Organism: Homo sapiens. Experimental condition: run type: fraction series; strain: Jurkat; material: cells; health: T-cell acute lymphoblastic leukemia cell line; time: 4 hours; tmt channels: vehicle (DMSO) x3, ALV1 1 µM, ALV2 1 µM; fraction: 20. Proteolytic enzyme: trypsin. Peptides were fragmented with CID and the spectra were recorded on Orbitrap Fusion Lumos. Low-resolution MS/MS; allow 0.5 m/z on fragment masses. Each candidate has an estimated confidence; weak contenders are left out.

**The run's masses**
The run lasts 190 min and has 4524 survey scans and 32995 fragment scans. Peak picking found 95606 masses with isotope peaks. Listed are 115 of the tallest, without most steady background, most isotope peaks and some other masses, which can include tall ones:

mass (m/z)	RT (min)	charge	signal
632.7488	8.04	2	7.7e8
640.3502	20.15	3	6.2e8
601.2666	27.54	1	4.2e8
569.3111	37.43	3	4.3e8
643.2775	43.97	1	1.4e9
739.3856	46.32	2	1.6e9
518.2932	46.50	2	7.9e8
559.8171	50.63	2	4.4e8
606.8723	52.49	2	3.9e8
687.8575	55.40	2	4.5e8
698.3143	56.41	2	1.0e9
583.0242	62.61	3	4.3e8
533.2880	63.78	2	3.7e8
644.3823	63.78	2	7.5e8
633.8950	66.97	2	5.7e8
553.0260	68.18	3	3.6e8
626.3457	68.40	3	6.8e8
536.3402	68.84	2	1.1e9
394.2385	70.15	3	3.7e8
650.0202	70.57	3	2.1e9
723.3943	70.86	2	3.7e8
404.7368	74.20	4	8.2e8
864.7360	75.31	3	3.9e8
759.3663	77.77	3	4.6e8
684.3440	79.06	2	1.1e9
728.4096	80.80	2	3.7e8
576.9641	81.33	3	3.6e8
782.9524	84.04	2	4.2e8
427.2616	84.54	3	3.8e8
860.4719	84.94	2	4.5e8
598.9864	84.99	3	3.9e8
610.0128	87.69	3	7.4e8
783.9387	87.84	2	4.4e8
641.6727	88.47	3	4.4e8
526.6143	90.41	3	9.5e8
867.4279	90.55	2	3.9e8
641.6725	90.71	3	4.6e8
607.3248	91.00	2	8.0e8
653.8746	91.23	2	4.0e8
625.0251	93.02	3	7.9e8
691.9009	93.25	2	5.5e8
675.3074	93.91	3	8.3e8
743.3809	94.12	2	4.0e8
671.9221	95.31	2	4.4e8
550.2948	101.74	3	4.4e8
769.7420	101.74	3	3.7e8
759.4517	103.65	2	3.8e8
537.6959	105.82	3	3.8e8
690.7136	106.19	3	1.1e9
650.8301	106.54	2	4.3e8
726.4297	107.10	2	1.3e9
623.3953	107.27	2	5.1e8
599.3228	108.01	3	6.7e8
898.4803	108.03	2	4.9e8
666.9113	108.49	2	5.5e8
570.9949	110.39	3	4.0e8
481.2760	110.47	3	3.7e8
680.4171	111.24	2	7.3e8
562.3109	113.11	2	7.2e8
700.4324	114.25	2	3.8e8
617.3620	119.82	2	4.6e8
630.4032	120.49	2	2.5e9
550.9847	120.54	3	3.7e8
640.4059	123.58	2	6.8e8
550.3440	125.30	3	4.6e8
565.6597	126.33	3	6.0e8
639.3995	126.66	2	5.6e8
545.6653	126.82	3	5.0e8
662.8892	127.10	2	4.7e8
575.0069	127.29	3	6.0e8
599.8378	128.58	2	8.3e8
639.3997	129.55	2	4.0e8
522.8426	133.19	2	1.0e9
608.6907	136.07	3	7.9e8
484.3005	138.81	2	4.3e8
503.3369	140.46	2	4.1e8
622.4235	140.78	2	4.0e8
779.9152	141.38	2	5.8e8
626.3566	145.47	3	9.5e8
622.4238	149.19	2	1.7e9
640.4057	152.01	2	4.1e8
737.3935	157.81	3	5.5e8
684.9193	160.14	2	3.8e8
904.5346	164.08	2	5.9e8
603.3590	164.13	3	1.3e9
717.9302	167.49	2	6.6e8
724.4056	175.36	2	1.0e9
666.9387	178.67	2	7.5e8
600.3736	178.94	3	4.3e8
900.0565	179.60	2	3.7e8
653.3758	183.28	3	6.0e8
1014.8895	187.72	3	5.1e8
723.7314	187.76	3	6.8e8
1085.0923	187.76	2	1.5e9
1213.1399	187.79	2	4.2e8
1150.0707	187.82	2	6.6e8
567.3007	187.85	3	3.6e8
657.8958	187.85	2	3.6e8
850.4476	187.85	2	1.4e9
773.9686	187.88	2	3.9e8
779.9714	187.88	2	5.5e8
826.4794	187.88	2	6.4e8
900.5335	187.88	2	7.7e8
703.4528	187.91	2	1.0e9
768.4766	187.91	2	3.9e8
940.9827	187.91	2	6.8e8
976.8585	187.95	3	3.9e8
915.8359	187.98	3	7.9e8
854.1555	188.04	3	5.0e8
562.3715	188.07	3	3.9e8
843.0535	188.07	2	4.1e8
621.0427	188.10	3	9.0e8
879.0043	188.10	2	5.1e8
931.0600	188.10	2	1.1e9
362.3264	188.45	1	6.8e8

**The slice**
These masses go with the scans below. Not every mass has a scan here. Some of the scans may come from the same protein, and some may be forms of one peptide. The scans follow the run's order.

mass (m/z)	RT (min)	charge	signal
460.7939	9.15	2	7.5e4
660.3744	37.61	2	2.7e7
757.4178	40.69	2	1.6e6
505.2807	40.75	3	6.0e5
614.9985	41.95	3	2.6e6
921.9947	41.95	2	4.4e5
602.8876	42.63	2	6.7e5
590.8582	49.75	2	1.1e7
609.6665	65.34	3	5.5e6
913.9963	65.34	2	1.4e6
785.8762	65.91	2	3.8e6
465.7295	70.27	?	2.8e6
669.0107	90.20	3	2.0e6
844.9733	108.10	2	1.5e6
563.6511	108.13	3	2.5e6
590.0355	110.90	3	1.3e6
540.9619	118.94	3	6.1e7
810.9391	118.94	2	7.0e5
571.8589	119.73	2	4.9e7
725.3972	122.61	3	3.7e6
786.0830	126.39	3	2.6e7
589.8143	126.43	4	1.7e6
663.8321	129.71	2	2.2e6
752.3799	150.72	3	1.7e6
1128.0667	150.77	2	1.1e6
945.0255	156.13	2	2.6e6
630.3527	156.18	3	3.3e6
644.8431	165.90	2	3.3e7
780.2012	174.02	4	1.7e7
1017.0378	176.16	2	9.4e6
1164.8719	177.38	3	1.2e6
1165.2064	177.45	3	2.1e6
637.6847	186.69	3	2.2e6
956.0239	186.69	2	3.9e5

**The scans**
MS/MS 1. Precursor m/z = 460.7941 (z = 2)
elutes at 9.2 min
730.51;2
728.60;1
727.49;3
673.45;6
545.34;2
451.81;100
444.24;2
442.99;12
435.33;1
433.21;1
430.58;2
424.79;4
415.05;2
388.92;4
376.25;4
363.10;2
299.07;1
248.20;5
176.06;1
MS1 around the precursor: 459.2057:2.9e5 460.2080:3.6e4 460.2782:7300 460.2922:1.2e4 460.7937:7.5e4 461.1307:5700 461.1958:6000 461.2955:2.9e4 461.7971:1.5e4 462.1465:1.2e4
Likeliest peptide: no peptide assigned

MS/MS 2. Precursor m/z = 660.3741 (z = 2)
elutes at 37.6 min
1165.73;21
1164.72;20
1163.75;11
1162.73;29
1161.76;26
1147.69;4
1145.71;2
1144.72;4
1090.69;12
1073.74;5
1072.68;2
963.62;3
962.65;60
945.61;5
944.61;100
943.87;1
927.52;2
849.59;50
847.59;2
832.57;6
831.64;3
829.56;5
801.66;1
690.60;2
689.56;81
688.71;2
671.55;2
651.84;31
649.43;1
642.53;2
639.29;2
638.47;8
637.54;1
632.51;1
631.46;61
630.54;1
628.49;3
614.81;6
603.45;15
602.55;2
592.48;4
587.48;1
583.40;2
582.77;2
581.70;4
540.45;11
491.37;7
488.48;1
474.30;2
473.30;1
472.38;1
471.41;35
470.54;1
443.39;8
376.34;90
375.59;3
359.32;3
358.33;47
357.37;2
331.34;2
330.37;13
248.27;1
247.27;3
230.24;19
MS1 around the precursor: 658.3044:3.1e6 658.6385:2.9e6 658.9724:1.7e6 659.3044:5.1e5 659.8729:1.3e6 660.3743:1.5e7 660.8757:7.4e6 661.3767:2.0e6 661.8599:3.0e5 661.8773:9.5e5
Likeliest peptide: [+229.1629]-QLC[+57.0215]PTDK[+229.1629]
Chance of being right: 99%
Protein: Unconventional myosin-Ig (MYO1G, B0I1T2)
Annotation:
| m/z | ion |
|---|---|
| 376.34 | y1 |
| 491.37 | y2 |
| 592.48 | y3 |
| 689.56 | y4 |
| 849.59 | y5 |
| 962.65 | y6 |
| 358.33 | b1 |
| 471.41 | b2 |
| 631.46 | b3 |
| 829.56 | b5 |
| 944.61 | b6 |
| 671.55 | y4-H2O |
| 831.64 | y5-H2O |
| 832.57 | y5-NH3 |
| 927.52 | b6-NH3 |
| 330.37 | a1 |
| 443.39 | a2 |
| 603.45 | a3 |
| 651.84 | precursor-H2O²⁺ |
| 472.38 | b2+i |
| 632.51 | b3+i |
| 690.60 | y4+i |
| 963.62 | y6+i |

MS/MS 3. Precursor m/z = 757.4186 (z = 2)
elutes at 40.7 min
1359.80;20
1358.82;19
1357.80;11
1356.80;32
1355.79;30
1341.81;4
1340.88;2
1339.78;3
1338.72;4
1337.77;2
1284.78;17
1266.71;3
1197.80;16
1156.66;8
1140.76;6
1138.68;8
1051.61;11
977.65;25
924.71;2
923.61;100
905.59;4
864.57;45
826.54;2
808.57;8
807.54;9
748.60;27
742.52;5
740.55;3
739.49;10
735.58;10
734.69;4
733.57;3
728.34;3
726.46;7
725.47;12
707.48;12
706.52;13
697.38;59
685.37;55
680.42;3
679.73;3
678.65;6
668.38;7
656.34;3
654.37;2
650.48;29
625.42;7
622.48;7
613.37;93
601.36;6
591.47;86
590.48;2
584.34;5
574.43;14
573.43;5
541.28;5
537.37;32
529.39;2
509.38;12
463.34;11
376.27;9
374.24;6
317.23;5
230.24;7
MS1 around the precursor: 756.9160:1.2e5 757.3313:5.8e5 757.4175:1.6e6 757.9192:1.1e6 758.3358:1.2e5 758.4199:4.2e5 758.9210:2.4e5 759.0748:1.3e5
Likeliest peptide: [+229.1629]-SGYLGTDQSK[+229.1629]
Chance of being right: 99%
Protein: S-formylglutathione hydrolase (ESD, P10768)
Annotation:
| m/z | ion |
|---|---|
| 376.27 | y1 |
| 463.34 | y2 |
| 591.47 | y3 |
| 706.52 | y4 |
| 807.54 | y5 |
| 864.57 | y6 |
| 977.65 | y7 |
| 1140.76 | y8 |
| 1197.80 | y9 |
| 317.23 | b1 |
| 374.24 | b2 |
| 537.37 | b3 |
| 650.48 | b4 |
| 808.57 | b6 |
| 923.61 | b7 |
| 1051.61 | b8 |
| 1138.68 | b9 |
| 573.43 | y3-H2O |
| 574.43 | y3-NH3 |
| 905.59 | b7-H2O |
| 509.38 | a3 |
| 622.48 | a4 |
| 748.60 | precursor-H2O²⁺ |
| 924.71 | b7+i |

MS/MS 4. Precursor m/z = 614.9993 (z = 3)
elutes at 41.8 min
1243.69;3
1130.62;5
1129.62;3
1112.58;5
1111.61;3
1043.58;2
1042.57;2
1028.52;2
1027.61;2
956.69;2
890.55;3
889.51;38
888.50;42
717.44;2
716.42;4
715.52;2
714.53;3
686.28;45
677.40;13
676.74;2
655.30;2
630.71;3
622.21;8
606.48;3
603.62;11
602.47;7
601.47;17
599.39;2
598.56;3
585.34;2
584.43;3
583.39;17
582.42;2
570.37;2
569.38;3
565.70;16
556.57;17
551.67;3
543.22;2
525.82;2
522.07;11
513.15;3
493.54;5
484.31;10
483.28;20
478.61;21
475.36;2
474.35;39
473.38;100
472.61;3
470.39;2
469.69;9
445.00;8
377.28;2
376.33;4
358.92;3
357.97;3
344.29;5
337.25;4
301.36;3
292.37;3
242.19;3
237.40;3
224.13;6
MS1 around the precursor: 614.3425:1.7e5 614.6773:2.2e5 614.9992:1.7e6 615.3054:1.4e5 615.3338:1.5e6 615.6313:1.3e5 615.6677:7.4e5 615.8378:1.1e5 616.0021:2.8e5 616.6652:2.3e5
Likeliest peptide: [+229.1629]-NPQM[+15.9949]GDPGSLQPK[+229.1629]
Chance of being right: 99%
Protein: Formin-binding protein 1-like (FNBP1L, Q5T0N5)
Annotation:
| m/z | ion |
|---|---|
| 376.33 | y1 |
| 473.38 | y2 |
| 237.40 | y2²⁺ |
| 601.47 | y3 |
| 301.36 | y3²⁺ |
| 714.53 | y4 |
| 357.97 | y4²⁺ |
| 478.61 | y7²⁺ |
| 344.29 | b1 |
| 569.38 | b3 |
| 716.42 | b4 |
| 888.50 | b6 |
| 445.00 | b6²⁺ |
| 493.54 | b7²⁺ |
| 1042.57 | b8 |
| 522.07 | b8²⁺ |
| 1129.62 | b9 |
| 565.70 | b9²⁺ |
| 686.28 | b11²⁺ |
| 583.39 | y3-H2O |
| 1111.61 | b9-H2O |
| 1112.58 | b9-NH3 |
| 556.57 | b9-H2O²⁺ |
| 469.69 | y7-H2O²⁺ or y7-NH3²⁺ |
| 474.35 | y2+i |
| 602.47 | y3+i |
| 717.44 | b4+i |

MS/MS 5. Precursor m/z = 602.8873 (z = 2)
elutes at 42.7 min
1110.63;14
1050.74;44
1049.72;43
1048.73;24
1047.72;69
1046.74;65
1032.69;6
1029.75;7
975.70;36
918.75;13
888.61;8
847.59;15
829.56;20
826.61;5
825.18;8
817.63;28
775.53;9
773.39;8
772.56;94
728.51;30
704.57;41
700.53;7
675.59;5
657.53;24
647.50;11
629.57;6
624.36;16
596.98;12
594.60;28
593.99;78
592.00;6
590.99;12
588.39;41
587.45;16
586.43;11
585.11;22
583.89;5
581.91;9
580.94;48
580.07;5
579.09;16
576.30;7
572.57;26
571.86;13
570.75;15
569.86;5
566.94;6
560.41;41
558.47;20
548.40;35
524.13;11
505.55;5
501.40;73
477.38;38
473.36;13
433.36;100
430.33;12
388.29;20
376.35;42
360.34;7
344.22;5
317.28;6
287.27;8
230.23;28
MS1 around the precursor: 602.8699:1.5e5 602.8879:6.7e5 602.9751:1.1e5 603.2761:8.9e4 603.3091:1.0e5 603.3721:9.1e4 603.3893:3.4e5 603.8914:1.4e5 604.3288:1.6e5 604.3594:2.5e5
Likeliest peptide: [+229.1629]-GTLVQTK[+229.1629]
Chance of being right: 55%
Not ruled out: none of these [45%]
Annotation:
| m/z | ion |
|---|---|
| 376.35 | y1 |
| 477.38 | y2 |
| 704.57 | y4 |
| 817.63 | y5 |
| 918.75 | y6 |
| 287.27 | b1 |
| 388.29 | b2 |
| 501.40 | b3 |
| 728.51 | b5 |
| 829.56 | b6 |
| 587.45 | y3-H2O |
| 588.39 | y3-NH3 |
| 360.34 | a2 |
| 473.36 | a3 |
| 700.53 | a5 |
| 593.99 | precursor-H2O²⁺ |

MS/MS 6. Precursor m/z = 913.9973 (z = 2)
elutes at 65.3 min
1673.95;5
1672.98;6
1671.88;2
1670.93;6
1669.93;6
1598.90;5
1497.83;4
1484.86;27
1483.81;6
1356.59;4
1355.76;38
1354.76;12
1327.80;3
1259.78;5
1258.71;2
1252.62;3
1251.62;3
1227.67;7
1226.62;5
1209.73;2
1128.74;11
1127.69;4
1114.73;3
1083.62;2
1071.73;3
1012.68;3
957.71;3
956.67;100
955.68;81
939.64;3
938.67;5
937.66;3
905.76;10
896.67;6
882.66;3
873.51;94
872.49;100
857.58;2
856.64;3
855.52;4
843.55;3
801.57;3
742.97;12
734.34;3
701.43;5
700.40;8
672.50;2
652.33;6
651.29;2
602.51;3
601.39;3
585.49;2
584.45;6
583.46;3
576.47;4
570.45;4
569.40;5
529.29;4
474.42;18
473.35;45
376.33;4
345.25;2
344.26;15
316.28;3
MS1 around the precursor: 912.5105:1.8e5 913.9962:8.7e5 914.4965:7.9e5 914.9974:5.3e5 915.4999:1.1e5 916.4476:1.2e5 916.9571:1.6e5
Compared with scan 4, this peptide measures about 16.00 Da lighter. Shared peaks include that scan's b1, b3, y1, y2 and y3. Shifted by that mass: scan 4's b4 to 700.40, b6 to 872.49.
Likeliest peptide: [+229.1629]-NPQMGDPGSLQPK[+229.1629]
Chance of being right: 99%
Protein: Formin-binding protein 1-like (FNBP1L, Q5T0N5)
Annotation:
| m/z | ion |
|---|---|
| 376.33 | y1 |
| 473.35 | y2 |
| 601.39 | y3 |
| 801.57 | y5 |
| 955.68 | y7 |
| 1127.69 | y9 |
| 1258.71 | y10 |
| 1483.81 | y12 |
| 344.26 | b1 |
| 569.40 | b3 |
| 700.40 | b4 |
| 872.49 | b6 |
| 1226.62 | b10 |
| 1354.76 | b11 |
| 583.46 | y3-H2O |
| 584.45 | y3-NH3 |
| 937.66 | y7-H2O |
| 938.67 | y7-NH3 |
| 855.52 | b6-NH3 |
| 1209.73 | b10-NH3 |
| 316.28 | a1 |
| 672.50 | a4 |
| 905.76 | precursor-NH3²⁺ |
| 474.42 | y2+i |
| 585.49 | y3-NH3+i |
| 939.64 | y7-NH3+i |

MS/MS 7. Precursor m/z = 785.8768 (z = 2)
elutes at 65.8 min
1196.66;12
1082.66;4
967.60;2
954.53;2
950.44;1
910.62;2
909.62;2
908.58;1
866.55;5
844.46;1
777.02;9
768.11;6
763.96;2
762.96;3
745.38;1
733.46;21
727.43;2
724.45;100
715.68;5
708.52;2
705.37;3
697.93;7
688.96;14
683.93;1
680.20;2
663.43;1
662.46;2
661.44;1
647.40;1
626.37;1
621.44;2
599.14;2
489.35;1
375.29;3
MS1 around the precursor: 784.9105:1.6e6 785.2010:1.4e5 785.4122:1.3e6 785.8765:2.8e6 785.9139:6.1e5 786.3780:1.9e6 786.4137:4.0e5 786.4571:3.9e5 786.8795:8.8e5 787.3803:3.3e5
Likeliest peptide: [+229.1629]-DYLSSATDNPTAS
Chance of being right: 90%
Protein: Unconventional myosin-Ig (MYO1G, B0I1T2)
Annotation:
| m/z | ion |
|---|---|
| 375.29 | y4 |
| 489.35 | y5 |
| 705.37 | y7 |
| 621.44 | b3 |
| 866.55 | b6 |
| 967.60 | b7 |
| 1082.66 | b8 |
| 1196.66 | b9 |
| 777.02 | precursor-H2O²⁺ |

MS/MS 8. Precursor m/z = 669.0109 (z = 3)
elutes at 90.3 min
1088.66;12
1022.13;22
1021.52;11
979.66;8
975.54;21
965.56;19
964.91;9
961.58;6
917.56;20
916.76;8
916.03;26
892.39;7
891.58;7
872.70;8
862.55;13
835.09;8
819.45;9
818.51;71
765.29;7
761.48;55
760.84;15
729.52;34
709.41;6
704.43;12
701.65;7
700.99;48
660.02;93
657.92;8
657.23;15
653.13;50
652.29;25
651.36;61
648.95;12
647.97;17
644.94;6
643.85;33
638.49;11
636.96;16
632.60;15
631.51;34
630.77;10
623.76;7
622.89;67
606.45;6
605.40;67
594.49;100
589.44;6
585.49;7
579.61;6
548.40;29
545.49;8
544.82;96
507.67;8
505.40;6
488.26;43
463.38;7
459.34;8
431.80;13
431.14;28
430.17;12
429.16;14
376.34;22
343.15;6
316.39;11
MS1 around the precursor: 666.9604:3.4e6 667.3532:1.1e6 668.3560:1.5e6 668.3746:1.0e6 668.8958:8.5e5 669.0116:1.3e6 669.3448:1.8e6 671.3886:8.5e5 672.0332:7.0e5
Likeliest peptide: [+229.1629]-C[+57.0215]GSQEALIVGGVGC[+57.0215]NVR
Chance of being right: 99%
Protein: tRNA N6-adenosine threonylcarbamoyltransferase (OSGEP, Q9NPF4)
Annotation:
| m/z | ion |
|---|---|
| 548.40 | y4 |
| 605.40 | y5 |
| 704.43 | y6 |
| 761.48 | y7 |
| 818.51 | y8 |
| 917.56 | y9 |
| 459.34 | y9²⁺ |
| 862.55 | b6 |
| 975.54 | b7 |
| 1088.66 | b8 |
| 544.82 | b8²⁺ |
| 594.49 | b9²⁺ |
| 622.89 | b10²⁺ |
| 651.36 | b11²⁺ |
| 700.99 | b12²⁺ |
| 729.52 | b13²⁺ |
| 916.03 | b16²⁺ |
| 585.49 | b9-H2O²⁺ |
| 606.45 | y5+i |
| 819.45 | y8+i |

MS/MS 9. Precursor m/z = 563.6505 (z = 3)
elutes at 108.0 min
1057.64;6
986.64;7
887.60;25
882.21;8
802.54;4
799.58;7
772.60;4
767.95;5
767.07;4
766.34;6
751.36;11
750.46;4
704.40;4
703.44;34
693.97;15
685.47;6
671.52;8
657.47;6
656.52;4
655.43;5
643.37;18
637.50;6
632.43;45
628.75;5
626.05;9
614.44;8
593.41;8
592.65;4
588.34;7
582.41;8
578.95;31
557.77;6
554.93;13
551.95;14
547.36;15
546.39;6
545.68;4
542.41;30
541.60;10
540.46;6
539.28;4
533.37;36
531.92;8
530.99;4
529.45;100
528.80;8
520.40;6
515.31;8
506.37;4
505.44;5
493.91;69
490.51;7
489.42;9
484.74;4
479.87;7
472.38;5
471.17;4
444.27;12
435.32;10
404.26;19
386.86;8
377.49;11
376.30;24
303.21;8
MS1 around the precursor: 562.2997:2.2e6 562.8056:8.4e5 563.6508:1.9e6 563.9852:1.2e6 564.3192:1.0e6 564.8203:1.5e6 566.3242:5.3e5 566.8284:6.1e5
Likeliest peptide: [+229.1629]-LAGSLTDVAVETQR
Chance of being right: 99%
Protein: Small G protein signaling modulator 3 (SGSM3, Q96HU1)
Annotation:
| m/z | ion |
|---|---|
| 303.21 | y2 |
| 404.26 | y3 |
| 533.37 | y4 |
| 632.43 | y5 |
| 703.44 | y6 |
| 802.54 | y7 |
| 671.52 | b5 |
| 772.60 | b6 |
| 887.60 | b7 |
| 444.27 | b7²⁺ |
| 986.64 | b8 |
| 493.91 | b8²⁺ |
| 1057.64 | b9 |
| 529.45 | b9²⁺ |
| 578.95 | b10²⁺ |
| 643.37 | b11²⁺ |
| 693.97 | b12²⁺ |
| 515.31 | y4-H2O |
| 614.44 | y5-H2O |
| 540.46 | b4-H2O |
| 435.32 | b7-H2O²⁺ |
| 704.40 | y6+i |

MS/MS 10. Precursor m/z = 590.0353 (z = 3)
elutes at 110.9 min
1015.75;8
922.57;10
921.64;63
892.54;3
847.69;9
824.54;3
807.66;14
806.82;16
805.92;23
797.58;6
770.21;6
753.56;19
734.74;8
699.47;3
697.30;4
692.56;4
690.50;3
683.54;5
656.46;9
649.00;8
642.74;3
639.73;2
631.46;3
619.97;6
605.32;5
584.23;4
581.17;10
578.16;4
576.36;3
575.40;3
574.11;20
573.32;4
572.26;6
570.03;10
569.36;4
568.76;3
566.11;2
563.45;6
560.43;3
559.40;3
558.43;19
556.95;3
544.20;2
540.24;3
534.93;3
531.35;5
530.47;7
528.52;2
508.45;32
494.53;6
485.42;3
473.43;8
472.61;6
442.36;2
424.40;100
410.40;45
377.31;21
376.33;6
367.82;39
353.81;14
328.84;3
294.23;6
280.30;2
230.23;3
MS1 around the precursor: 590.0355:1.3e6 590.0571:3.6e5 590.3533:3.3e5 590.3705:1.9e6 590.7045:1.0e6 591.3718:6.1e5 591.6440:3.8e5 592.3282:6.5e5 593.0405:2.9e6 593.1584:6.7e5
Likeliest peptide: [+229.1629]-K[+229.1629]FIPAPPSSPLR
Chance of being right: 99%
Protein: CCR4-NOT transcription complex subunit 10 (CNOT10, Q9H9A5)
Annotation:
| m/z | ion |
|---|---|
| 656.46 | y6 |
| 328.84 | y6²⁺ |
| 753.56 | y7 |
| 377.31 | y7²⁺ |
| 824.54 | y8 |
| 921.64 | y9 |
| 734.74 | b2 |
| 367.82 | b2²⁺ |
| 847.69 | b3 |
| 424.40 | b3²⁺ |
| 1015.75 | b5 |
| 508.45 | b5²⁺ |
| 556.95 | b6²⁺ |
| 649.00 | b8²⁺ |
| 692.56 | b9²⁺ |
| 797.58 | b11²⁺ |
| 922.57 | y9+i |

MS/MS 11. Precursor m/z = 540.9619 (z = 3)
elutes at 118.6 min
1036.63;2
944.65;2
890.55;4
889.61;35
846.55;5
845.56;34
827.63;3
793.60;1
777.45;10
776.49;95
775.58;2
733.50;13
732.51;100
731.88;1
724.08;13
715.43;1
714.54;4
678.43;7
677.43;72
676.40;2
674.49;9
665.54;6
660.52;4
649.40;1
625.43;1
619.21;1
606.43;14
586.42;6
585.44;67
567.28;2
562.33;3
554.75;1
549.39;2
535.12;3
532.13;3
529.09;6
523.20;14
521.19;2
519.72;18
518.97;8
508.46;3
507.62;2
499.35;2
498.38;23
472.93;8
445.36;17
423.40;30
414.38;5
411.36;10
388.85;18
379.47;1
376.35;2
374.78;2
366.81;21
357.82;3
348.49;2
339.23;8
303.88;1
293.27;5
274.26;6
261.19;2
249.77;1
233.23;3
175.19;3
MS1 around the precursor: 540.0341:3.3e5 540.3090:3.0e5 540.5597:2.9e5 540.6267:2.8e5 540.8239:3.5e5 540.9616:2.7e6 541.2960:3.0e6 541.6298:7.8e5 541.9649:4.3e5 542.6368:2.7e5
Likeliest peptide: [+229.1629]-DGFGAVLFSSHVR
Chance of being right: 99%
Protein: Unconventional myosin-Ig (MYO1G, B0I1T2)
Annotation:
| m/z | ion |
|---|---|
| 175.19 | y1 |
| 274.26 | y2 |
| 411.36 | y3 |
| 498.38 | y4 |
| 585.44 | y5 |
| 293.27 | y5²⁺ |
| 732.51 | y6 |
| 366.81 | y6²⁺ |
| 845.56 | y7 |
| 423.40 | y7²⁺ |
| 944.65 | y8 |
| 472.93 | y8²⁺ |
| 508.46 | y9²⁺ |
| 549.39 | b3 |
| 606.43 | b4 |
| 677.43 | b5 |
| 776.49 | b6 |
| 388.85 | b6²⁺ |
| 889.61 | b7 |
| 445.36 | b7²⁺ |
| 1036.63 | b8 |
| 518.97 | b8²⁺ |
| 562.33 | b9²⁺ |
| 674.49 | b11²⁺ |
| 724.08 | b12²⁺ |
| 357.82 | y6-H2O²⁺ |
| 414.38 | y7-H2O²⁺ |
| 665.54 | b11-H2O²⁺ |
| 586.42 | y5+i |
| 678.43 | b5+i |
| 733.50 | y6+i |
| 777.45 | b6+i |
| 846.55 | y7+i |
| 890.55 | b7+i |

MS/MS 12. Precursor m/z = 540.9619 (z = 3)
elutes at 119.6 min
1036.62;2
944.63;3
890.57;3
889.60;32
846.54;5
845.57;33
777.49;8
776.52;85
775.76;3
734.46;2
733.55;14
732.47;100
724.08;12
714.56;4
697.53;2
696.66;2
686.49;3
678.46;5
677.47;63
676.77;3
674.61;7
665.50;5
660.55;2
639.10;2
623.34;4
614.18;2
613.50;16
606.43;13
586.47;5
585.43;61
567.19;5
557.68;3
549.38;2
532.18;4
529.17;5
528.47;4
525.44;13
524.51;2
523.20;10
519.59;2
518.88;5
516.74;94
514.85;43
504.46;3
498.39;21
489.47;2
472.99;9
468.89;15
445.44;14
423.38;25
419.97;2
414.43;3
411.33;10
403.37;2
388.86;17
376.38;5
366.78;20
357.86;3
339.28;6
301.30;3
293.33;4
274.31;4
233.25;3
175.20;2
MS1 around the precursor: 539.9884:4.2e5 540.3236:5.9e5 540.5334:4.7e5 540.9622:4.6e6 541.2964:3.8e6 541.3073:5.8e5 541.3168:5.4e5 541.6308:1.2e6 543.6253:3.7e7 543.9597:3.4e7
Same precursor as scan 11. Recurring here: that scan's y5, y5²⁺, y6, y6²⁺, y7, y7²⁺, y8 and y8²⁺.
Likeliest peptide: [+229.1629]-DGFGAVLFSSHVR
Chance of being right: 99%
Protein: Unconventional myosin-Ig (MYO1G, B0I1T2)
Annotation:
| m/z | ion |
|---|---|
| 175.20 | y1 |
| 274.31 | y2 |
| 411.33 | y3 |
| 498.39 | y4 |
| 585.43 | y5 |
| 293.33 | y5²⁺ |
| 732.47 | y6 |
| 366.78 | y6²⁺ |
| 845.57 | y7 |
| 423.38 | y7²⁺ |
| 944.63 | y8 |
| 472.99 | y8²⁺ |
| 549.38 | b3 |
| 606.43 | b4 |
| 677.47 | b5 |
| 776.52 | b6 |
| 388.86 | b6²⁺ |
| 889.60 | b7 |
| 445.44 | b7²⁺ |
| 1036.62 | b8 |
| 518.88 | b8²⁺ |
| 674.61 | b11²⁺ |
| 724.08 | b12²⁺ |
| 586.47 | y5+i |
| 678.46 | b5+i |
| 733.55 | y6+i |
| 777.49 | b6+i |
| 846.54 | y7+i |
| 890.57 | b7+i |

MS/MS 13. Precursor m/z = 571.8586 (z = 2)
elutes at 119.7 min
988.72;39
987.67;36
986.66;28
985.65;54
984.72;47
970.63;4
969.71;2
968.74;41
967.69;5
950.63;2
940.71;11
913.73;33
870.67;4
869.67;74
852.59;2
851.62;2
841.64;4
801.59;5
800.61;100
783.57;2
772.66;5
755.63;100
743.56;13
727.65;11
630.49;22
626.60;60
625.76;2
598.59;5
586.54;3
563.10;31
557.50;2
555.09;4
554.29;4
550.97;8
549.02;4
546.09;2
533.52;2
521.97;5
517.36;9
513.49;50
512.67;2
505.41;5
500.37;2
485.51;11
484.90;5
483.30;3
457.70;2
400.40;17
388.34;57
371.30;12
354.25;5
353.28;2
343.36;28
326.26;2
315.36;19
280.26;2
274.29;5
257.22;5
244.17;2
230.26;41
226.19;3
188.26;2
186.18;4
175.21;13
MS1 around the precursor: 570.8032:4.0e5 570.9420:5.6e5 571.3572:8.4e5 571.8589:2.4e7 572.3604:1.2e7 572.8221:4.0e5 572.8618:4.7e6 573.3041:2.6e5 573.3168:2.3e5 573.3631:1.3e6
Likeliest peptide: [+229.1629]-LGLLENVR
Chance of being right: 99%
Protein: Unconventional myosin-Ig (MYO1G, B0I1T2) (or a close relative)
Annotation:
| m/z | ion |
|---|---|
| 175.21 | y1 |
| 274.29 | y2 |
| 388.34 | y3 |
| 517.36 | y4 |
| 630.49 | y5 |
| 743.56 | y6 |
| 800.61 | y7 |
| 343.36 | b1 |
| 400.40 | b2 |
| 513.49 | b3 |
| 626.60 | b4 |
| 755.63 | b5 |
| 869.67 | b6 |
| 968.74 | b7 |
| 257.22 | y2-NH3 |
| 371.30 | y3-NH3 |
| 500.37 | y4-NH3 |
| 783.57 | y7-NH3 |
| 851.62 | b6-H2O |
| 950.63 | b7-H2O |
| 315.36 | a1 |
| 485.51 | a3 |
| 598.59 | a4 |
| 727.65 | a5 |
| 841.64 | a6 |
| 940.71 | a7 |
| 563.10 | precursor-H2O²⁺ |
| 801.59 | y7+i |
| 870.67 | b6+i |
| 969.71 | b7+i |

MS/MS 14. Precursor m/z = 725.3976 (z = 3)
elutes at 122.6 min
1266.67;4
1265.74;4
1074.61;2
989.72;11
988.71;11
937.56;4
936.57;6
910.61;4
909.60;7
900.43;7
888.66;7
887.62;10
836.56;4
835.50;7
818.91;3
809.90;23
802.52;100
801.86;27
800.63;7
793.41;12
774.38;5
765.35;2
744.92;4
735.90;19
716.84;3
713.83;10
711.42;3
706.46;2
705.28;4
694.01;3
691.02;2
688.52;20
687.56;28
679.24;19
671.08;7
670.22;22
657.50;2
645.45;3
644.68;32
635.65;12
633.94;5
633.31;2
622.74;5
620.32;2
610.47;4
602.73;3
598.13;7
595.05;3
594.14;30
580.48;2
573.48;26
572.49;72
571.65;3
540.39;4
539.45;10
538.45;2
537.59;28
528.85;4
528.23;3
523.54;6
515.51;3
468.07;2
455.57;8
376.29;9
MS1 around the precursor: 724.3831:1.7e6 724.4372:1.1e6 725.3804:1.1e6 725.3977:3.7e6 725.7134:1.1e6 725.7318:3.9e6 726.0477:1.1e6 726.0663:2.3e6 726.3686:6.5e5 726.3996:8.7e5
Likeliest peptide: [+229.1629]-EAFEETHLTSLDPVK[+229.1629]
Chance of being right: 99%
Protein: Pyridoxine-5'-phosphate oxidase (PNPO, Q9NVS9)
Annotation:
| m/z | ion |
|---|---|
| 376.29 | y1 |
| 572.49 | y3 |
| 687.56 | y4 |
| 800.63 | y5 |
| 887.62 | y6 |
| 988.71 | y7 |
| 835.50 | b5 |
| 936.57 | b6 |
| 537.59 | b7²⁺ |
| 594.14 | b8²⁺ |
| 644.68 | b9²⁺ |
| 801.86 | b12²⁺ |
| 635.65 | b9-H2O²⁺ |
| 573.48 | y3+i |
| 836.56 | b5+i |
| 888.66 | y6+i |
| 937.56 | b6+i |

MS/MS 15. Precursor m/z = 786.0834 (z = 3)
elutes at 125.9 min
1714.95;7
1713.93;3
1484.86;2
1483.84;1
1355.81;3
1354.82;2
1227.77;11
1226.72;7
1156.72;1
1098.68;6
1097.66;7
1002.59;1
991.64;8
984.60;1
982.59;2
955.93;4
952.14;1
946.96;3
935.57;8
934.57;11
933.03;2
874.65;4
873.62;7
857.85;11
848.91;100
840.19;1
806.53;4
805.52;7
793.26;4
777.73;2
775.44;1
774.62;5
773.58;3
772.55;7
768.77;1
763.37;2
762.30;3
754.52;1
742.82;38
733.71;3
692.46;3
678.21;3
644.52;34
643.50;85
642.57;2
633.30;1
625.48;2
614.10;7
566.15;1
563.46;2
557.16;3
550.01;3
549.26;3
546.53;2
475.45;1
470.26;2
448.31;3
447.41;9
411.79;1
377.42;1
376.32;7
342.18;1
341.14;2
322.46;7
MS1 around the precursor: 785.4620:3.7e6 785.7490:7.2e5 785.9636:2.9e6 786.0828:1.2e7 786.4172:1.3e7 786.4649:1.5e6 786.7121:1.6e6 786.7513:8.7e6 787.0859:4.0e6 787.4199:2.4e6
Likeliest peptide: [+229.1629]-AYVEIEYEQETEPVAK[+229.1629]
Chance of being right: 99%
Protein: Protein MAK16 homolog (MAK16, Q9BXY0)
Annotation:
| m/z | ion |
|---|---|
| 376.32 | y1 |
| 447.41 | y2 |
| 643.50 | y4 |
| 322.46 | y4²⁺ |
| 772.55 | y5 |
| 873.62 | y6 |
| 1002.59 | y7 |
| 563.46 | b3 |
| 692.46 | b4 |
| 805.52 | b5 |
| 934.57 | b6 |
| 1097.66 | b7 |
| 1226.72 | b8 |
| 614.10 | b8²⁺ |
| 1354.82 | b9 |
| 1483.84 | b10 |
| 742.82 | b10²⁺ |
| 1713.93 | b12 |
| 857.85 | b12²⁺ |
| 625.48 | y4-H2O |
| 377.42 | y1+i |
| 448.31 | y2+i |
| 644.52 | y4+i |
| 773.58 | y5+i |
| 806.53 | b5+i |
| 874.65 | y6+i |

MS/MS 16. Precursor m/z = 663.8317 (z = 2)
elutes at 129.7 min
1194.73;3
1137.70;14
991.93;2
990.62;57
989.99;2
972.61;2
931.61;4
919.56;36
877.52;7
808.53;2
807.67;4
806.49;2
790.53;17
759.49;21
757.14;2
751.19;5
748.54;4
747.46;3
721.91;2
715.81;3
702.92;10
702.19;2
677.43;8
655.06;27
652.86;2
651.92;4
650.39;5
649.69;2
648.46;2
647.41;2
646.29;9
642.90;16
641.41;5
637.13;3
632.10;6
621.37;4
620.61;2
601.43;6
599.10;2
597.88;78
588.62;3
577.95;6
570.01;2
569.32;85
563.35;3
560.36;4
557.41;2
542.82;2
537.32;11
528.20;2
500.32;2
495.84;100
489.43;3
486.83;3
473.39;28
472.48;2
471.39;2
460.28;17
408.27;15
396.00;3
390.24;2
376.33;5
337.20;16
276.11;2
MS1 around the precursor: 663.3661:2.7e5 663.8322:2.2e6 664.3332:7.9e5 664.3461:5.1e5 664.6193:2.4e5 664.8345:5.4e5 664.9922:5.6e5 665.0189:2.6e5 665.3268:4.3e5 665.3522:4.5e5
Likeliest peptide: [+229.1629]-STC[+57.0215]VLEAFGN
Chance of being right: 99%
Protein: Unconventional myosin-Ig (MYO1G, B0I1T2)
Annotation:
| m/z | ion |
|---|---|
| 337.20 | y3 |
| 408.27 | y4 |
| 537.32 | y5 |
| 650.39 | y6 |
| 677.43 | b4 |
| 790.53 | b5 |
| 919.56 | b6 |
| 990.62 | b7 |
| 1137.70 | b8 |
| 1194.73 | b9 |
| 560.36 | b3-H2O |
| 972.61 | b7-H2O |
| 655.06 | precursor-H2O²⁺ |

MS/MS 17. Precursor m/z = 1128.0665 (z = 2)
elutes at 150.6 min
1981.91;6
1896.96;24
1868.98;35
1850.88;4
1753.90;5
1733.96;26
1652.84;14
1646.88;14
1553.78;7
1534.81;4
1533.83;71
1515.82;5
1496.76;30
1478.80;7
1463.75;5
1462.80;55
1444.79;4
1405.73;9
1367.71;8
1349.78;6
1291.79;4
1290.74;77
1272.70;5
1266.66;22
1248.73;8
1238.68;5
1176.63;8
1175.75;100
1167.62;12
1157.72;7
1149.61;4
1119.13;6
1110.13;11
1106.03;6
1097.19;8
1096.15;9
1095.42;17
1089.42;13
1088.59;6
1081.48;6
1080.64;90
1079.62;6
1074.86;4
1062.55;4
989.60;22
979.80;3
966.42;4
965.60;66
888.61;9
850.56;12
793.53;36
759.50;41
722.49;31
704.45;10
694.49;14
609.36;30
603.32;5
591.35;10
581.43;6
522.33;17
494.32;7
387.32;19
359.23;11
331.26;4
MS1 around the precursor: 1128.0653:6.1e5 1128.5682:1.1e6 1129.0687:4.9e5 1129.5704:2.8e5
Likeliest peptide: [+229.1629]-EYSIAGDDSVTEGVTDLVR
Chance of being right: 99%
Protein: Small G protein signaling modulator 3 (SGSM3, Q96HU1)
Annotation:
| m/z | ion |
|---|---|
| 387.32 | y3 |
| 603.32 | y5 |
| 759.50 | y7 |
| 888.61 | y8 |
| 989.60 | y9 |
| 1088.59 | y10 |
| 1175.75 | y11 |
| 1290.74 | y12 |
| 1405.73 | y13 |
| 1462.80 | y14 |
| 1533.83 | y15 |
| 1646.88 | y16 |
| 1733.96 | y17 |
| 1896.96 | y18 |
| 359.23 | b1 |
| 522.33 | b2 |
| 609.36 | b3 |
| 722.49 | b4 |
| 793.53 | b5 |
| 850.56 | b6 |
| 965.60 | b7 |
| 1080.64 | b8 |
| 1167.62 | b9 |
| 1266.66 | b10 |
| 1367.71 | b11 |
| 1496.76 | b12 |
| 1553.78 | b13 |
| 1652.84 | b14 |
| 1753.90 | b15 |
| 1868.98 | b16 |
| 1981.91 | b17 |
| 1157.72 | y11-H2O |
| 1272.70 | y12-H2O |
| 1444.79 | y14-H2O |
| 1515.82 | y15-H2O |
| 591.35 | b3-H2O |
| 704.45 | b4-H2O |
| 1062.55 | b8-H2O |
| 1149.61 | b9-H2O |
| 1248.73 | b10-H2O |
| 1349.78 | b11-H2O |
| 1478.80 | b12-H2O |
| 1850.88 | b16-H2O |
| 331.26 | a1 |
| 494.32 | a2 |
| 581.43 | a3 |
| 694.49 | a4 |
| 1238.68 | a10 |
| 1119.13 | precursor-H2O²⁺ |
| 966.42 | b7+i |
| 1081.48 | b8+i |
| 1176.63 | y11+i |
| 1291.79 | y12+i |
| 1463.75 | y14+i |
| 1534.81 | y15+i |

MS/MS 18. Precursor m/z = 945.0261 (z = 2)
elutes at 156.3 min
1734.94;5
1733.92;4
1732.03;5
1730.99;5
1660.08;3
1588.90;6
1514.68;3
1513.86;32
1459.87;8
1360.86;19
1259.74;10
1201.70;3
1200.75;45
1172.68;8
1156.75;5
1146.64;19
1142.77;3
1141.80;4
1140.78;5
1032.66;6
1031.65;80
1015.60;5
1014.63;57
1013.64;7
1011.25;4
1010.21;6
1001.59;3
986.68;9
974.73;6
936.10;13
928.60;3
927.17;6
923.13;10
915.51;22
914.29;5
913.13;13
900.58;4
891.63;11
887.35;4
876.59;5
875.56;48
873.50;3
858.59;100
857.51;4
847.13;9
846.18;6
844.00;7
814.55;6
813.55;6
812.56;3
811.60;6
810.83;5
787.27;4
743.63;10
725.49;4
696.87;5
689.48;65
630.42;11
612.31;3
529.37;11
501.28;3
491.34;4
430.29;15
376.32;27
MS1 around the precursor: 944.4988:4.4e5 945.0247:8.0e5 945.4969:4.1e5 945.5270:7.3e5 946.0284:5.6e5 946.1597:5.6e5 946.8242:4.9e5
Likeliest peptide: [+229.1629]-AEVTLDGVWPTDK[+229.1629]
Chance of being right: 99%
Protein: Nuclear pore complex protein Nup98-Nup96 (NUP98, P52948)
Annotation:
| m/z | ion |
|---|---|
| 376.32 | y1 |
| 491.34 | y2 |
| 689.48 | y4 |
| 875.56 | y5 |
| 974.73 | y6 |
| 1031.65 | y7 |
| 1146.64 | y8 |
| 1259.74 | y9 |
| 1360.86 | y10 |
| 1459.87 | y11 |
| 1588.90 | y12 |
| 430.29 | b2 |
| 529.37 | b3 |
| 630.42 | b4 |
| 743.63 | b5 |
| 858.59 | b6 |
| 915.51 | b7 |
| 1014.63 | b8 |
| 1200.75 | b9 |
| 1513.86 | b12 |
| 857.51 | y5-H2O |
| 1013.64 | y7-H2O |
| 612.31 | b4-H2O |
| 725.49 | b5-H2O |
| 986.68 | a8 |
| 1172.68 | a9 |
| 936.10 | precursor-H2O²⁺ |
| 876.59 | y5+i |
| 1015.60 | b8+i |
| 1032.66 | y7+i |
| 1201.70 | b9+i |
| 1514.68 | b12+i |

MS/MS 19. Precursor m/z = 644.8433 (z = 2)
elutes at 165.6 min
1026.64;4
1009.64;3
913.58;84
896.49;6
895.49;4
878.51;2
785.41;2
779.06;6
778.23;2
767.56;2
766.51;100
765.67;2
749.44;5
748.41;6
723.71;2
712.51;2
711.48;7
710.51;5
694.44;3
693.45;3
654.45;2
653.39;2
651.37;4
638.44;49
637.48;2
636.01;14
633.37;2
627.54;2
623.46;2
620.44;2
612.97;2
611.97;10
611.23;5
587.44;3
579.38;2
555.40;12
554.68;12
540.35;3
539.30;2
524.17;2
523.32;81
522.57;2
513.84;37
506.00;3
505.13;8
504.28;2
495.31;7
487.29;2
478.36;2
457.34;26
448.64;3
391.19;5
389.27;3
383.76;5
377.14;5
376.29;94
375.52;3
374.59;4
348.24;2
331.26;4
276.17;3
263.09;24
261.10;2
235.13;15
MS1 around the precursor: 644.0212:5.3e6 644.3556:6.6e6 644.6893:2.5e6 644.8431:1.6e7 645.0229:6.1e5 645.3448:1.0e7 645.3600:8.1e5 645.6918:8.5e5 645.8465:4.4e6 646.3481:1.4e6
Likeliest peptide: DFLFQDFK[+229.1629]
Chance of being right: 99%
Protein: Unconventional myosin-Ig (MYO1G, B0I1T2)
Annotation:
| m/z | ion |
|---|---|
| 638.44 | y3 |
| 766.51 | y4 |
| 913.58 | y5 |
| 457.34 | y5²⁺ |
| 1026.64 | y6 |
| 513.84 | y6²⁺ |
| 587.44 | y7²⁺ |
| 263.09 | b2 |
| 651.37 | b5 |
| 620.44 | y3-H2O |
| 1009.64 | y6-NH3 |
| 633.37 | b5-H2O |
| 235.13 | a2 |
| 348.24 | a3 |
| 495.31 | a4 |
| 376.29 | b3 or y1 |
| 523.32 | b4 or y2 |
| 636.01 | precursor-H2O²⁺ |
| 767.56 | y4+i |

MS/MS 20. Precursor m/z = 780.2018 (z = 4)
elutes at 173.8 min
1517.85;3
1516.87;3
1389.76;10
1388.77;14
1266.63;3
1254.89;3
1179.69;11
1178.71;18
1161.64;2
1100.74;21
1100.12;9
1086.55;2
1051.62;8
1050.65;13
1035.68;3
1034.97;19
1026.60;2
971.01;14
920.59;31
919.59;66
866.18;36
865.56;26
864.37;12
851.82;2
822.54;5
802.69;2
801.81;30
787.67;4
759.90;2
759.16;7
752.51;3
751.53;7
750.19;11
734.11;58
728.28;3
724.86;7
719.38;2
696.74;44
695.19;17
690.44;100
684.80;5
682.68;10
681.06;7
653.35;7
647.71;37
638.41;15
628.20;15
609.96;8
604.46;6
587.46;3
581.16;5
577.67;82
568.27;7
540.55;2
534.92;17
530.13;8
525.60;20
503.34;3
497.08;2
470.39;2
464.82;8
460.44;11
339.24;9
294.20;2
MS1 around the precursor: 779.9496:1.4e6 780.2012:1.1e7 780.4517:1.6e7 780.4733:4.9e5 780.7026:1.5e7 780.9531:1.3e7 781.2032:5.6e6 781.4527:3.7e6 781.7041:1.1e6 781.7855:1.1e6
Likeliest peptide: [+229.1629]-K[+229.1629]PVFQPVHPIQPIQMPAFTTVQR
Chance of being right: 99%
Protein: CCR4-NOT transcription complex subunit 10 (CNOT10, Q9H9A5)
Annotation:
| m/z | ion |
|---|---|
| 503.34 | y4 |
| 604.46 | y5 |
| 751.53 | y6 |
| 822.54 | y7 |
| 919.59 | y8 |
| 460.44 | y8²⁺ |
| 1050.65 | y9 |
| 1178.71 | y10 |
| 1388.77 | y12 |
| 695.19 | y12²⁺ |
| 1516.87 | y13 |
| 759.16 | y13²⁺ |
| 864.37 | y15²⁺ |
| 587.46 | b1 |
| 530.13 | b5²⁺ |
| 1254.89 | b7 |
| 628.20 | b7²⁺ |
| 696.74 | b8²⁺ |
| 801.81 | b10²⁺ |
| 865.56 | b11²⁺ |
| 577.67 | b11³⁺ |
| 971.01 | b13²⁺ |
| 647.71 | b13³⁺ |
| 1034.97 | b14²⁺ |
| 690.44 | b14³⁺ |
| 1100.12 | b15²⁺ |
| 734.11 | b15³⁺ |
| 1161.64 | y10-NH3 |
| 750.19 | y13-H2O²⁺ |
| 752.51 | y6+i |
| 920.59 | y8+i |
| 1051.62 | y9+i |
| 1179.69 | y10+i |
| 1389.76 | y12+i |
| 1517.85 | y13+i |

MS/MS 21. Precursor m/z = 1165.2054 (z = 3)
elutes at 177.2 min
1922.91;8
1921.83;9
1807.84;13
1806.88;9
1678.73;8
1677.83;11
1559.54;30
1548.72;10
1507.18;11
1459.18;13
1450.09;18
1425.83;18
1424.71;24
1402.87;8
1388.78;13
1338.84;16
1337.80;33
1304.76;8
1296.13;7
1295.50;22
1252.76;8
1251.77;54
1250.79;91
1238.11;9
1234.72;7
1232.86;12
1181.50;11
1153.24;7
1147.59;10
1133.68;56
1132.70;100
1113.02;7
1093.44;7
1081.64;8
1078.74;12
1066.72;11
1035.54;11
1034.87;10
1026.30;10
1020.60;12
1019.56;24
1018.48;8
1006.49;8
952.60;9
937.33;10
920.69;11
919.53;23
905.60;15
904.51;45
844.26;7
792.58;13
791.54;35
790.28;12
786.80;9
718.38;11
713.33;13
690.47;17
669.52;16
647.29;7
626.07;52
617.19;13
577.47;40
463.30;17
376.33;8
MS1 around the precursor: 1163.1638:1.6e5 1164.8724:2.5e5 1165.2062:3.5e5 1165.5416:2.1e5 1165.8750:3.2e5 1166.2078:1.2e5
Likeliest peptide: [+229.1629]-NTSDAWDIGDDEEEDFSSPSFQTLNSK[+229.1629] via the M+1 peak
Chance of being right: 95%
Protein: TBC1 domain family member 22B (TBC1D22B, Q9NU19)
Annotation:
| m/z | ion |
|---|---|
| 376.33 | y1 |
| 463.30 | y2 |
| 577.47 | y3 |
| 690.47 | y4 |
| 791.54 | y5 |
| 919.53 | y6 |
| 1066.72 | y7 |
| 1250.79 | y9 |
| 626.07 | y9²⁺ |
| 1337.80 | y10 |
| 669.52 | y10²⁺ |
| 1424.71 | y11 |
| 844.26 | y13²⁺ |
| 1181.50 | y19²⁺ |
| 1295.50 | y21²⁺ |
| 647.29 | b4 |
| 718.38 | b5 |
| 904.51 | b6 |
| 1019.56 | b7 |
| 1132.70 | b8 |
| 1304.76 | b10 |
| 1548.72 | b12 |
| 1677.83 | b13 |
| 1806.88 | b14 |
| 1921.83 | b15 |
| 1034.87 | b16²⁺ |
| 1078.74 | b17²⁺ |
| 1559.54 | b26²⁺ |
| 952.60 | b15-H2O²⁺ |
| 1113.02 | b18-H2O²⁺ |
| 792.58 | y5+i |
| 905.60 | b6+i |
| 920.69 | y6+i |
| 1020.60 | b7+i |
| 1133.68 | b8+i |
| 1251.77 | y9+i |
| 1338.84 | y10+i |
| 1425.83 | y11+i |
| 1678.73 | b13+i |
| 1922.91 | b15+i |

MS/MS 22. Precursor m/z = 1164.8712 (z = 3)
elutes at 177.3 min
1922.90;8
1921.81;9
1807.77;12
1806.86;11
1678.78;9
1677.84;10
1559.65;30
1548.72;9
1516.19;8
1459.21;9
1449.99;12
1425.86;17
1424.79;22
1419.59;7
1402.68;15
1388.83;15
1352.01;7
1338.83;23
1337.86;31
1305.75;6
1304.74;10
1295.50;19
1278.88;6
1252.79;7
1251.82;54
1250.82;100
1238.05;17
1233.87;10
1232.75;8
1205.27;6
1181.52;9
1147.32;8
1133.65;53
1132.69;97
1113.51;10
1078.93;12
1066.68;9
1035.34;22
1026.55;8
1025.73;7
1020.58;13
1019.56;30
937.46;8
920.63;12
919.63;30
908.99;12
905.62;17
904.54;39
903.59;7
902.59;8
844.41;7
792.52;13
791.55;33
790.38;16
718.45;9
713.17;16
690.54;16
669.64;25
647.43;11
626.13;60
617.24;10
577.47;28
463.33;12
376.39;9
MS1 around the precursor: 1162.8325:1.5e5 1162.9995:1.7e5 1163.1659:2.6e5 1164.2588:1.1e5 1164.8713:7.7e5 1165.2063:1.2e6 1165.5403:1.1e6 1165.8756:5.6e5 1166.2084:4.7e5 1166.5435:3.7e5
Likeliest peptide: [+229.1629]-NTSDAWDIGDDEEEDFSSPSFQTLNSK[+229.1629]
Chance of being right: 99%
Protein: TBC1 domain family member 22B (TBC1D22B, Q9NU19)
Annotation:
| m/z | ion |
|---|---|
| 376.39 | y1 |
| 463.33 | y2 |
| 577.47 | y3 |
| 690.54 | y4 |
| 791.55 | y5 |
| 919.63 | y6 |
| 1066.68 | y7 |
| 1250.82 | y9 |
| 626.13 | y9²⁺ |
| 1337.86 | y10 |
| 669.64 | y10²⁺ |
| 1424.79 | y11 |
| 713.17 | y11²⁺ |
| 844.41 | y13²⁺ |
| 1181.52 | y19²⁺ |
| 1238.05 | y20²⁺ |
| 1295.50 | y21²⁺ |
| 647.43 | b4 |
| 718.45 | b5 |
| 904.54 | b6 |
| 1019.56 | b7 |
| 1132.69 | b8 |
| 1304.74 | b10 |
| 1419.59 | b11 |
| 1548.72 | b12 |
| 1677.84 | b13 |
| 1806.86 | b14 |
| 1921.81 | b15 |
| 1035.34 | b16²⁺ |
| 1078.93 | b17²⁺ |
| 1352.01 | b22²⁺ |
| 1559.65 | b26²⁺ |
| 902.59 | y6-NH3 |
| 1232.75 | y9-H2O |
| 1205.27 | b20-H2O²⁺ |
| 1278.88 | b21-H2O²⁺ |
| 1449.99 | b24-H2O²⁺ |
| 792.52 | y5+i |
| 905.62 | b6+i |
| 920.63 | y6+i |
| 1020.58 | b7+i |
| 1133.65 | b8+i |
| 1251.82 | y9+i |
| 1305.75 | b10+i |
| 1338.83 | y10+i |
| 1425.86 | y11+i |
| 1678.78 | b13+i |
| 1807.77 | b14+i |
| 1922.90 | b15+i |

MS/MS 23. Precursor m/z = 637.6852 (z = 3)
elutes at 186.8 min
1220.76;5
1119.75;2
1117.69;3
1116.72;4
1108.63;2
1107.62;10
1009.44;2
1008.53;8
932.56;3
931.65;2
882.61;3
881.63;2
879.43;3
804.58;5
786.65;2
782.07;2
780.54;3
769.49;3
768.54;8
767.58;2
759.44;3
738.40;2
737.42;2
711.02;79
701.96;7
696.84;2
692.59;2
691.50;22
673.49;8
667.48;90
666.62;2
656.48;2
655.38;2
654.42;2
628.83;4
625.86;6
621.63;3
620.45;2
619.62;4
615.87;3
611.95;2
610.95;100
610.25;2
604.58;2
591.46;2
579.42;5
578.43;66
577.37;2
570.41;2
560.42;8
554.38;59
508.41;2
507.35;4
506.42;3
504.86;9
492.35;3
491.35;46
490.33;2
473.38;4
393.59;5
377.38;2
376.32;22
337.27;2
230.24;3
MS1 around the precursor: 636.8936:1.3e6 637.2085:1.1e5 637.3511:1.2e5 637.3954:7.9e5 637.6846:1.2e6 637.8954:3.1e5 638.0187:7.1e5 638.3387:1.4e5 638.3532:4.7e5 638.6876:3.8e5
Likeliest peptide: [+229.1629]-EYEEVEVLLSDK[+229.1629]
Chance of being right: 99%
Protein: ER degradation-enhancing alpha-mannosidase-like protein 3 (EDEM3, Q9BZQ6)
Annotation:
| m/z | ion |
|---|---|
| 376.32 | y1 |
| 491.35 | y2 |
| 578.43 | y3 |
| 691.50 | y4 |
| 804.58 | y5 |
| 780.54 | b4 |
| 879.43 | b5 |
| 1008.53 | b6 |
| 504.86 | b6²⁺ |
| 1107.62 | b7 |
| 554.38 | b7²⁺ |
| 1220.76 | b8 |
| 610.95 | b8²⁺ |
| 667.48 | b9²⁺ |
| 711.02 | b10²⁺ |
| 473.38 | y2-H2O |
| 560.42 | y3-H2O |
| 673.49 | y4-H2O |
| 786.65 | y5-H2O |
| 701.96 | b10-H2O²⁺ |
| 759.44 | b11-H2O²⁺ |
| 377.38 | y1+i |
| 492.35 | y2+i |
| 579.42 | y3+i |
| 692.59 | y4+i |
| 1009.44 | b6+i |
| 1108.63 | b7+i |

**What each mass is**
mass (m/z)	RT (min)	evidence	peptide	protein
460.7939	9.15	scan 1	not assigned	-
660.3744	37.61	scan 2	[+229.1629]-QLC[+57.0215]PTDK[+229.1629]	MYO1G
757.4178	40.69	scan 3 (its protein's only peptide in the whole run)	[+229.1629]-SGYLGTDQSK[+229.1629]	ESD (rests on one peptide)
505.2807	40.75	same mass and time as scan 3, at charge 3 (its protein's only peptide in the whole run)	[+229.1629]-SGYLGTDQSK[+229.1629]	ESD (rests on one peptide)
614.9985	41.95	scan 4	[+229.1629]-NPQM[+15.9949]GDPGSLQPK[+229.1629]	FNBP1L
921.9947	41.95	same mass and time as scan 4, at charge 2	[+229.1629]-NPQM[+15.9949]GDPGSLQPK[+229.1629]	FNBP1L
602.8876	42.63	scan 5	[+229.1629]-GTLVQTK[+229.1629] (uncertain)	-
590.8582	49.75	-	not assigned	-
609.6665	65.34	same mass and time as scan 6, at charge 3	[+229.1629]-NPQMGDPGSLQPK[+229.1629]	FNBP1L
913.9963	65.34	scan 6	[+229.1629]-NPQMGDPGSLQPK[+229.1629]	FNBP1L
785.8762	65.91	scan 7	[+229.1629]-DYLSSATDNPTAS	MYO1G
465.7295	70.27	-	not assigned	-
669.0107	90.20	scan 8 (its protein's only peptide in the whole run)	[+229.1629]-C[+57.0215]GSQEALIVGGVGC[+57.0215]NVR	OSGEP (rests on one peptide)
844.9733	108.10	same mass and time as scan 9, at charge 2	[+229.1629]-LAGSLTDVAVETQR	SGSM3
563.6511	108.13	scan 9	[+229.1629]-LAGSLTDVAVETQR	SGSM3
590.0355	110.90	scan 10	[+229.1629]-K[+229.1629]FIPAPPSSPLR	CNOT10
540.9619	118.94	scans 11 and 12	[+229.1629]-DGFGAVLFSSHVR	MYO1G
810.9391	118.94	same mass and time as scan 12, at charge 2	[+229.1629]-DGFGAVLFSSHVR	MYO1G
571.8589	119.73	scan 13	[+229.1629]-LGLLENVR	MYO1G (or a close relative)
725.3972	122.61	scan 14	[+229.1629]-EAFEETHLTSLDPVK[+229.1629]	PNPO
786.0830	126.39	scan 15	[+229.1629]-AYVEIEYEQETEPVAK[+229.1629]	MAK16
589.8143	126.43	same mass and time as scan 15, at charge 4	[+229.1629]-AYVEIEYEQETEPVAK[+229.1629]	MAK16
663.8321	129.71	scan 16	[+229.1629]-STC[+57.0215]VLEAFGN	MYO1G
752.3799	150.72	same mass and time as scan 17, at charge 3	[+229.1629]-EYSIAGDDSVTEGVTDLVR	SGSM3
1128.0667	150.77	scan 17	[+229.1629]-EYSIAGDDSVTEGVTDLVR	SGSM3
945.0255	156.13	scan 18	[+229.1629]-AEVTLDGVWPTDK[+229.1629]	NUP98
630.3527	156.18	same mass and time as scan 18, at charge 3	[+229.1629]-AEVTLDGVWPTDK[+229.1629]	NUP98
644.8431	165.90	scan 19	DFLFQDFK[+229.1629]	MYO1G
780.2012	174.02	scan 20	[+229.1629]-K[+229.1629]PVFQPVHPIQPIQMPAFTTVQR	CNOT10
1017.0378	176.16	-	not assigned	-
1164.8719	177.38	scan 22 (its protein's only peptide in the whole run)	[+229.1629]-NTSDAWDIGDDEEEDFSSPSFQTLNSK[+229.1629]	TBC1D22B (rests on one peptide)
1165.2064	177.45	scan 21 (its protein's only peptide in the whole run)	[+229.1629]-NTSDAWDIGDDEEEDFSSPSFQTLNSK[+229.1629] via the M+1 peak	TBC1D22B (rests on one peptide)
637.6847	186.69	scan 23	[+229.1629]-EYEEVEVLLSDK[+229.1629]	EDEM3
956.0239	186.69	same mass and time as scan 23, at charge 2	[+229.1629]-EYEEVEVLLSDK[+229.1629]	EDEM3

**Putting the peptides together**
- Scans 2, 7, 11, 12, 13, 16 and 19: 6 peptides of Unconventional myosin-Ig (MYO1G, B0I1T2). These scans cover residues 141-150, 501-507, 537-544, 625-632, 838-850 and 864-876 of its 1018 residues. 1 of the peptides could also come from a close relative.
- Scans 9 and 17: 2 peptides of Small G protein signaling modulator 3 (SGSM3, Q96HU1). These scans cover residues 357-370 and 543-561 of its 749 residues.
- Scans 10 and 20: 2 peptides of CCR4-NOT transcription complex subunit 10 (CNOT10, Q9H9A5). These scans cover residues 513-524 and 721-743 of its 744 residues.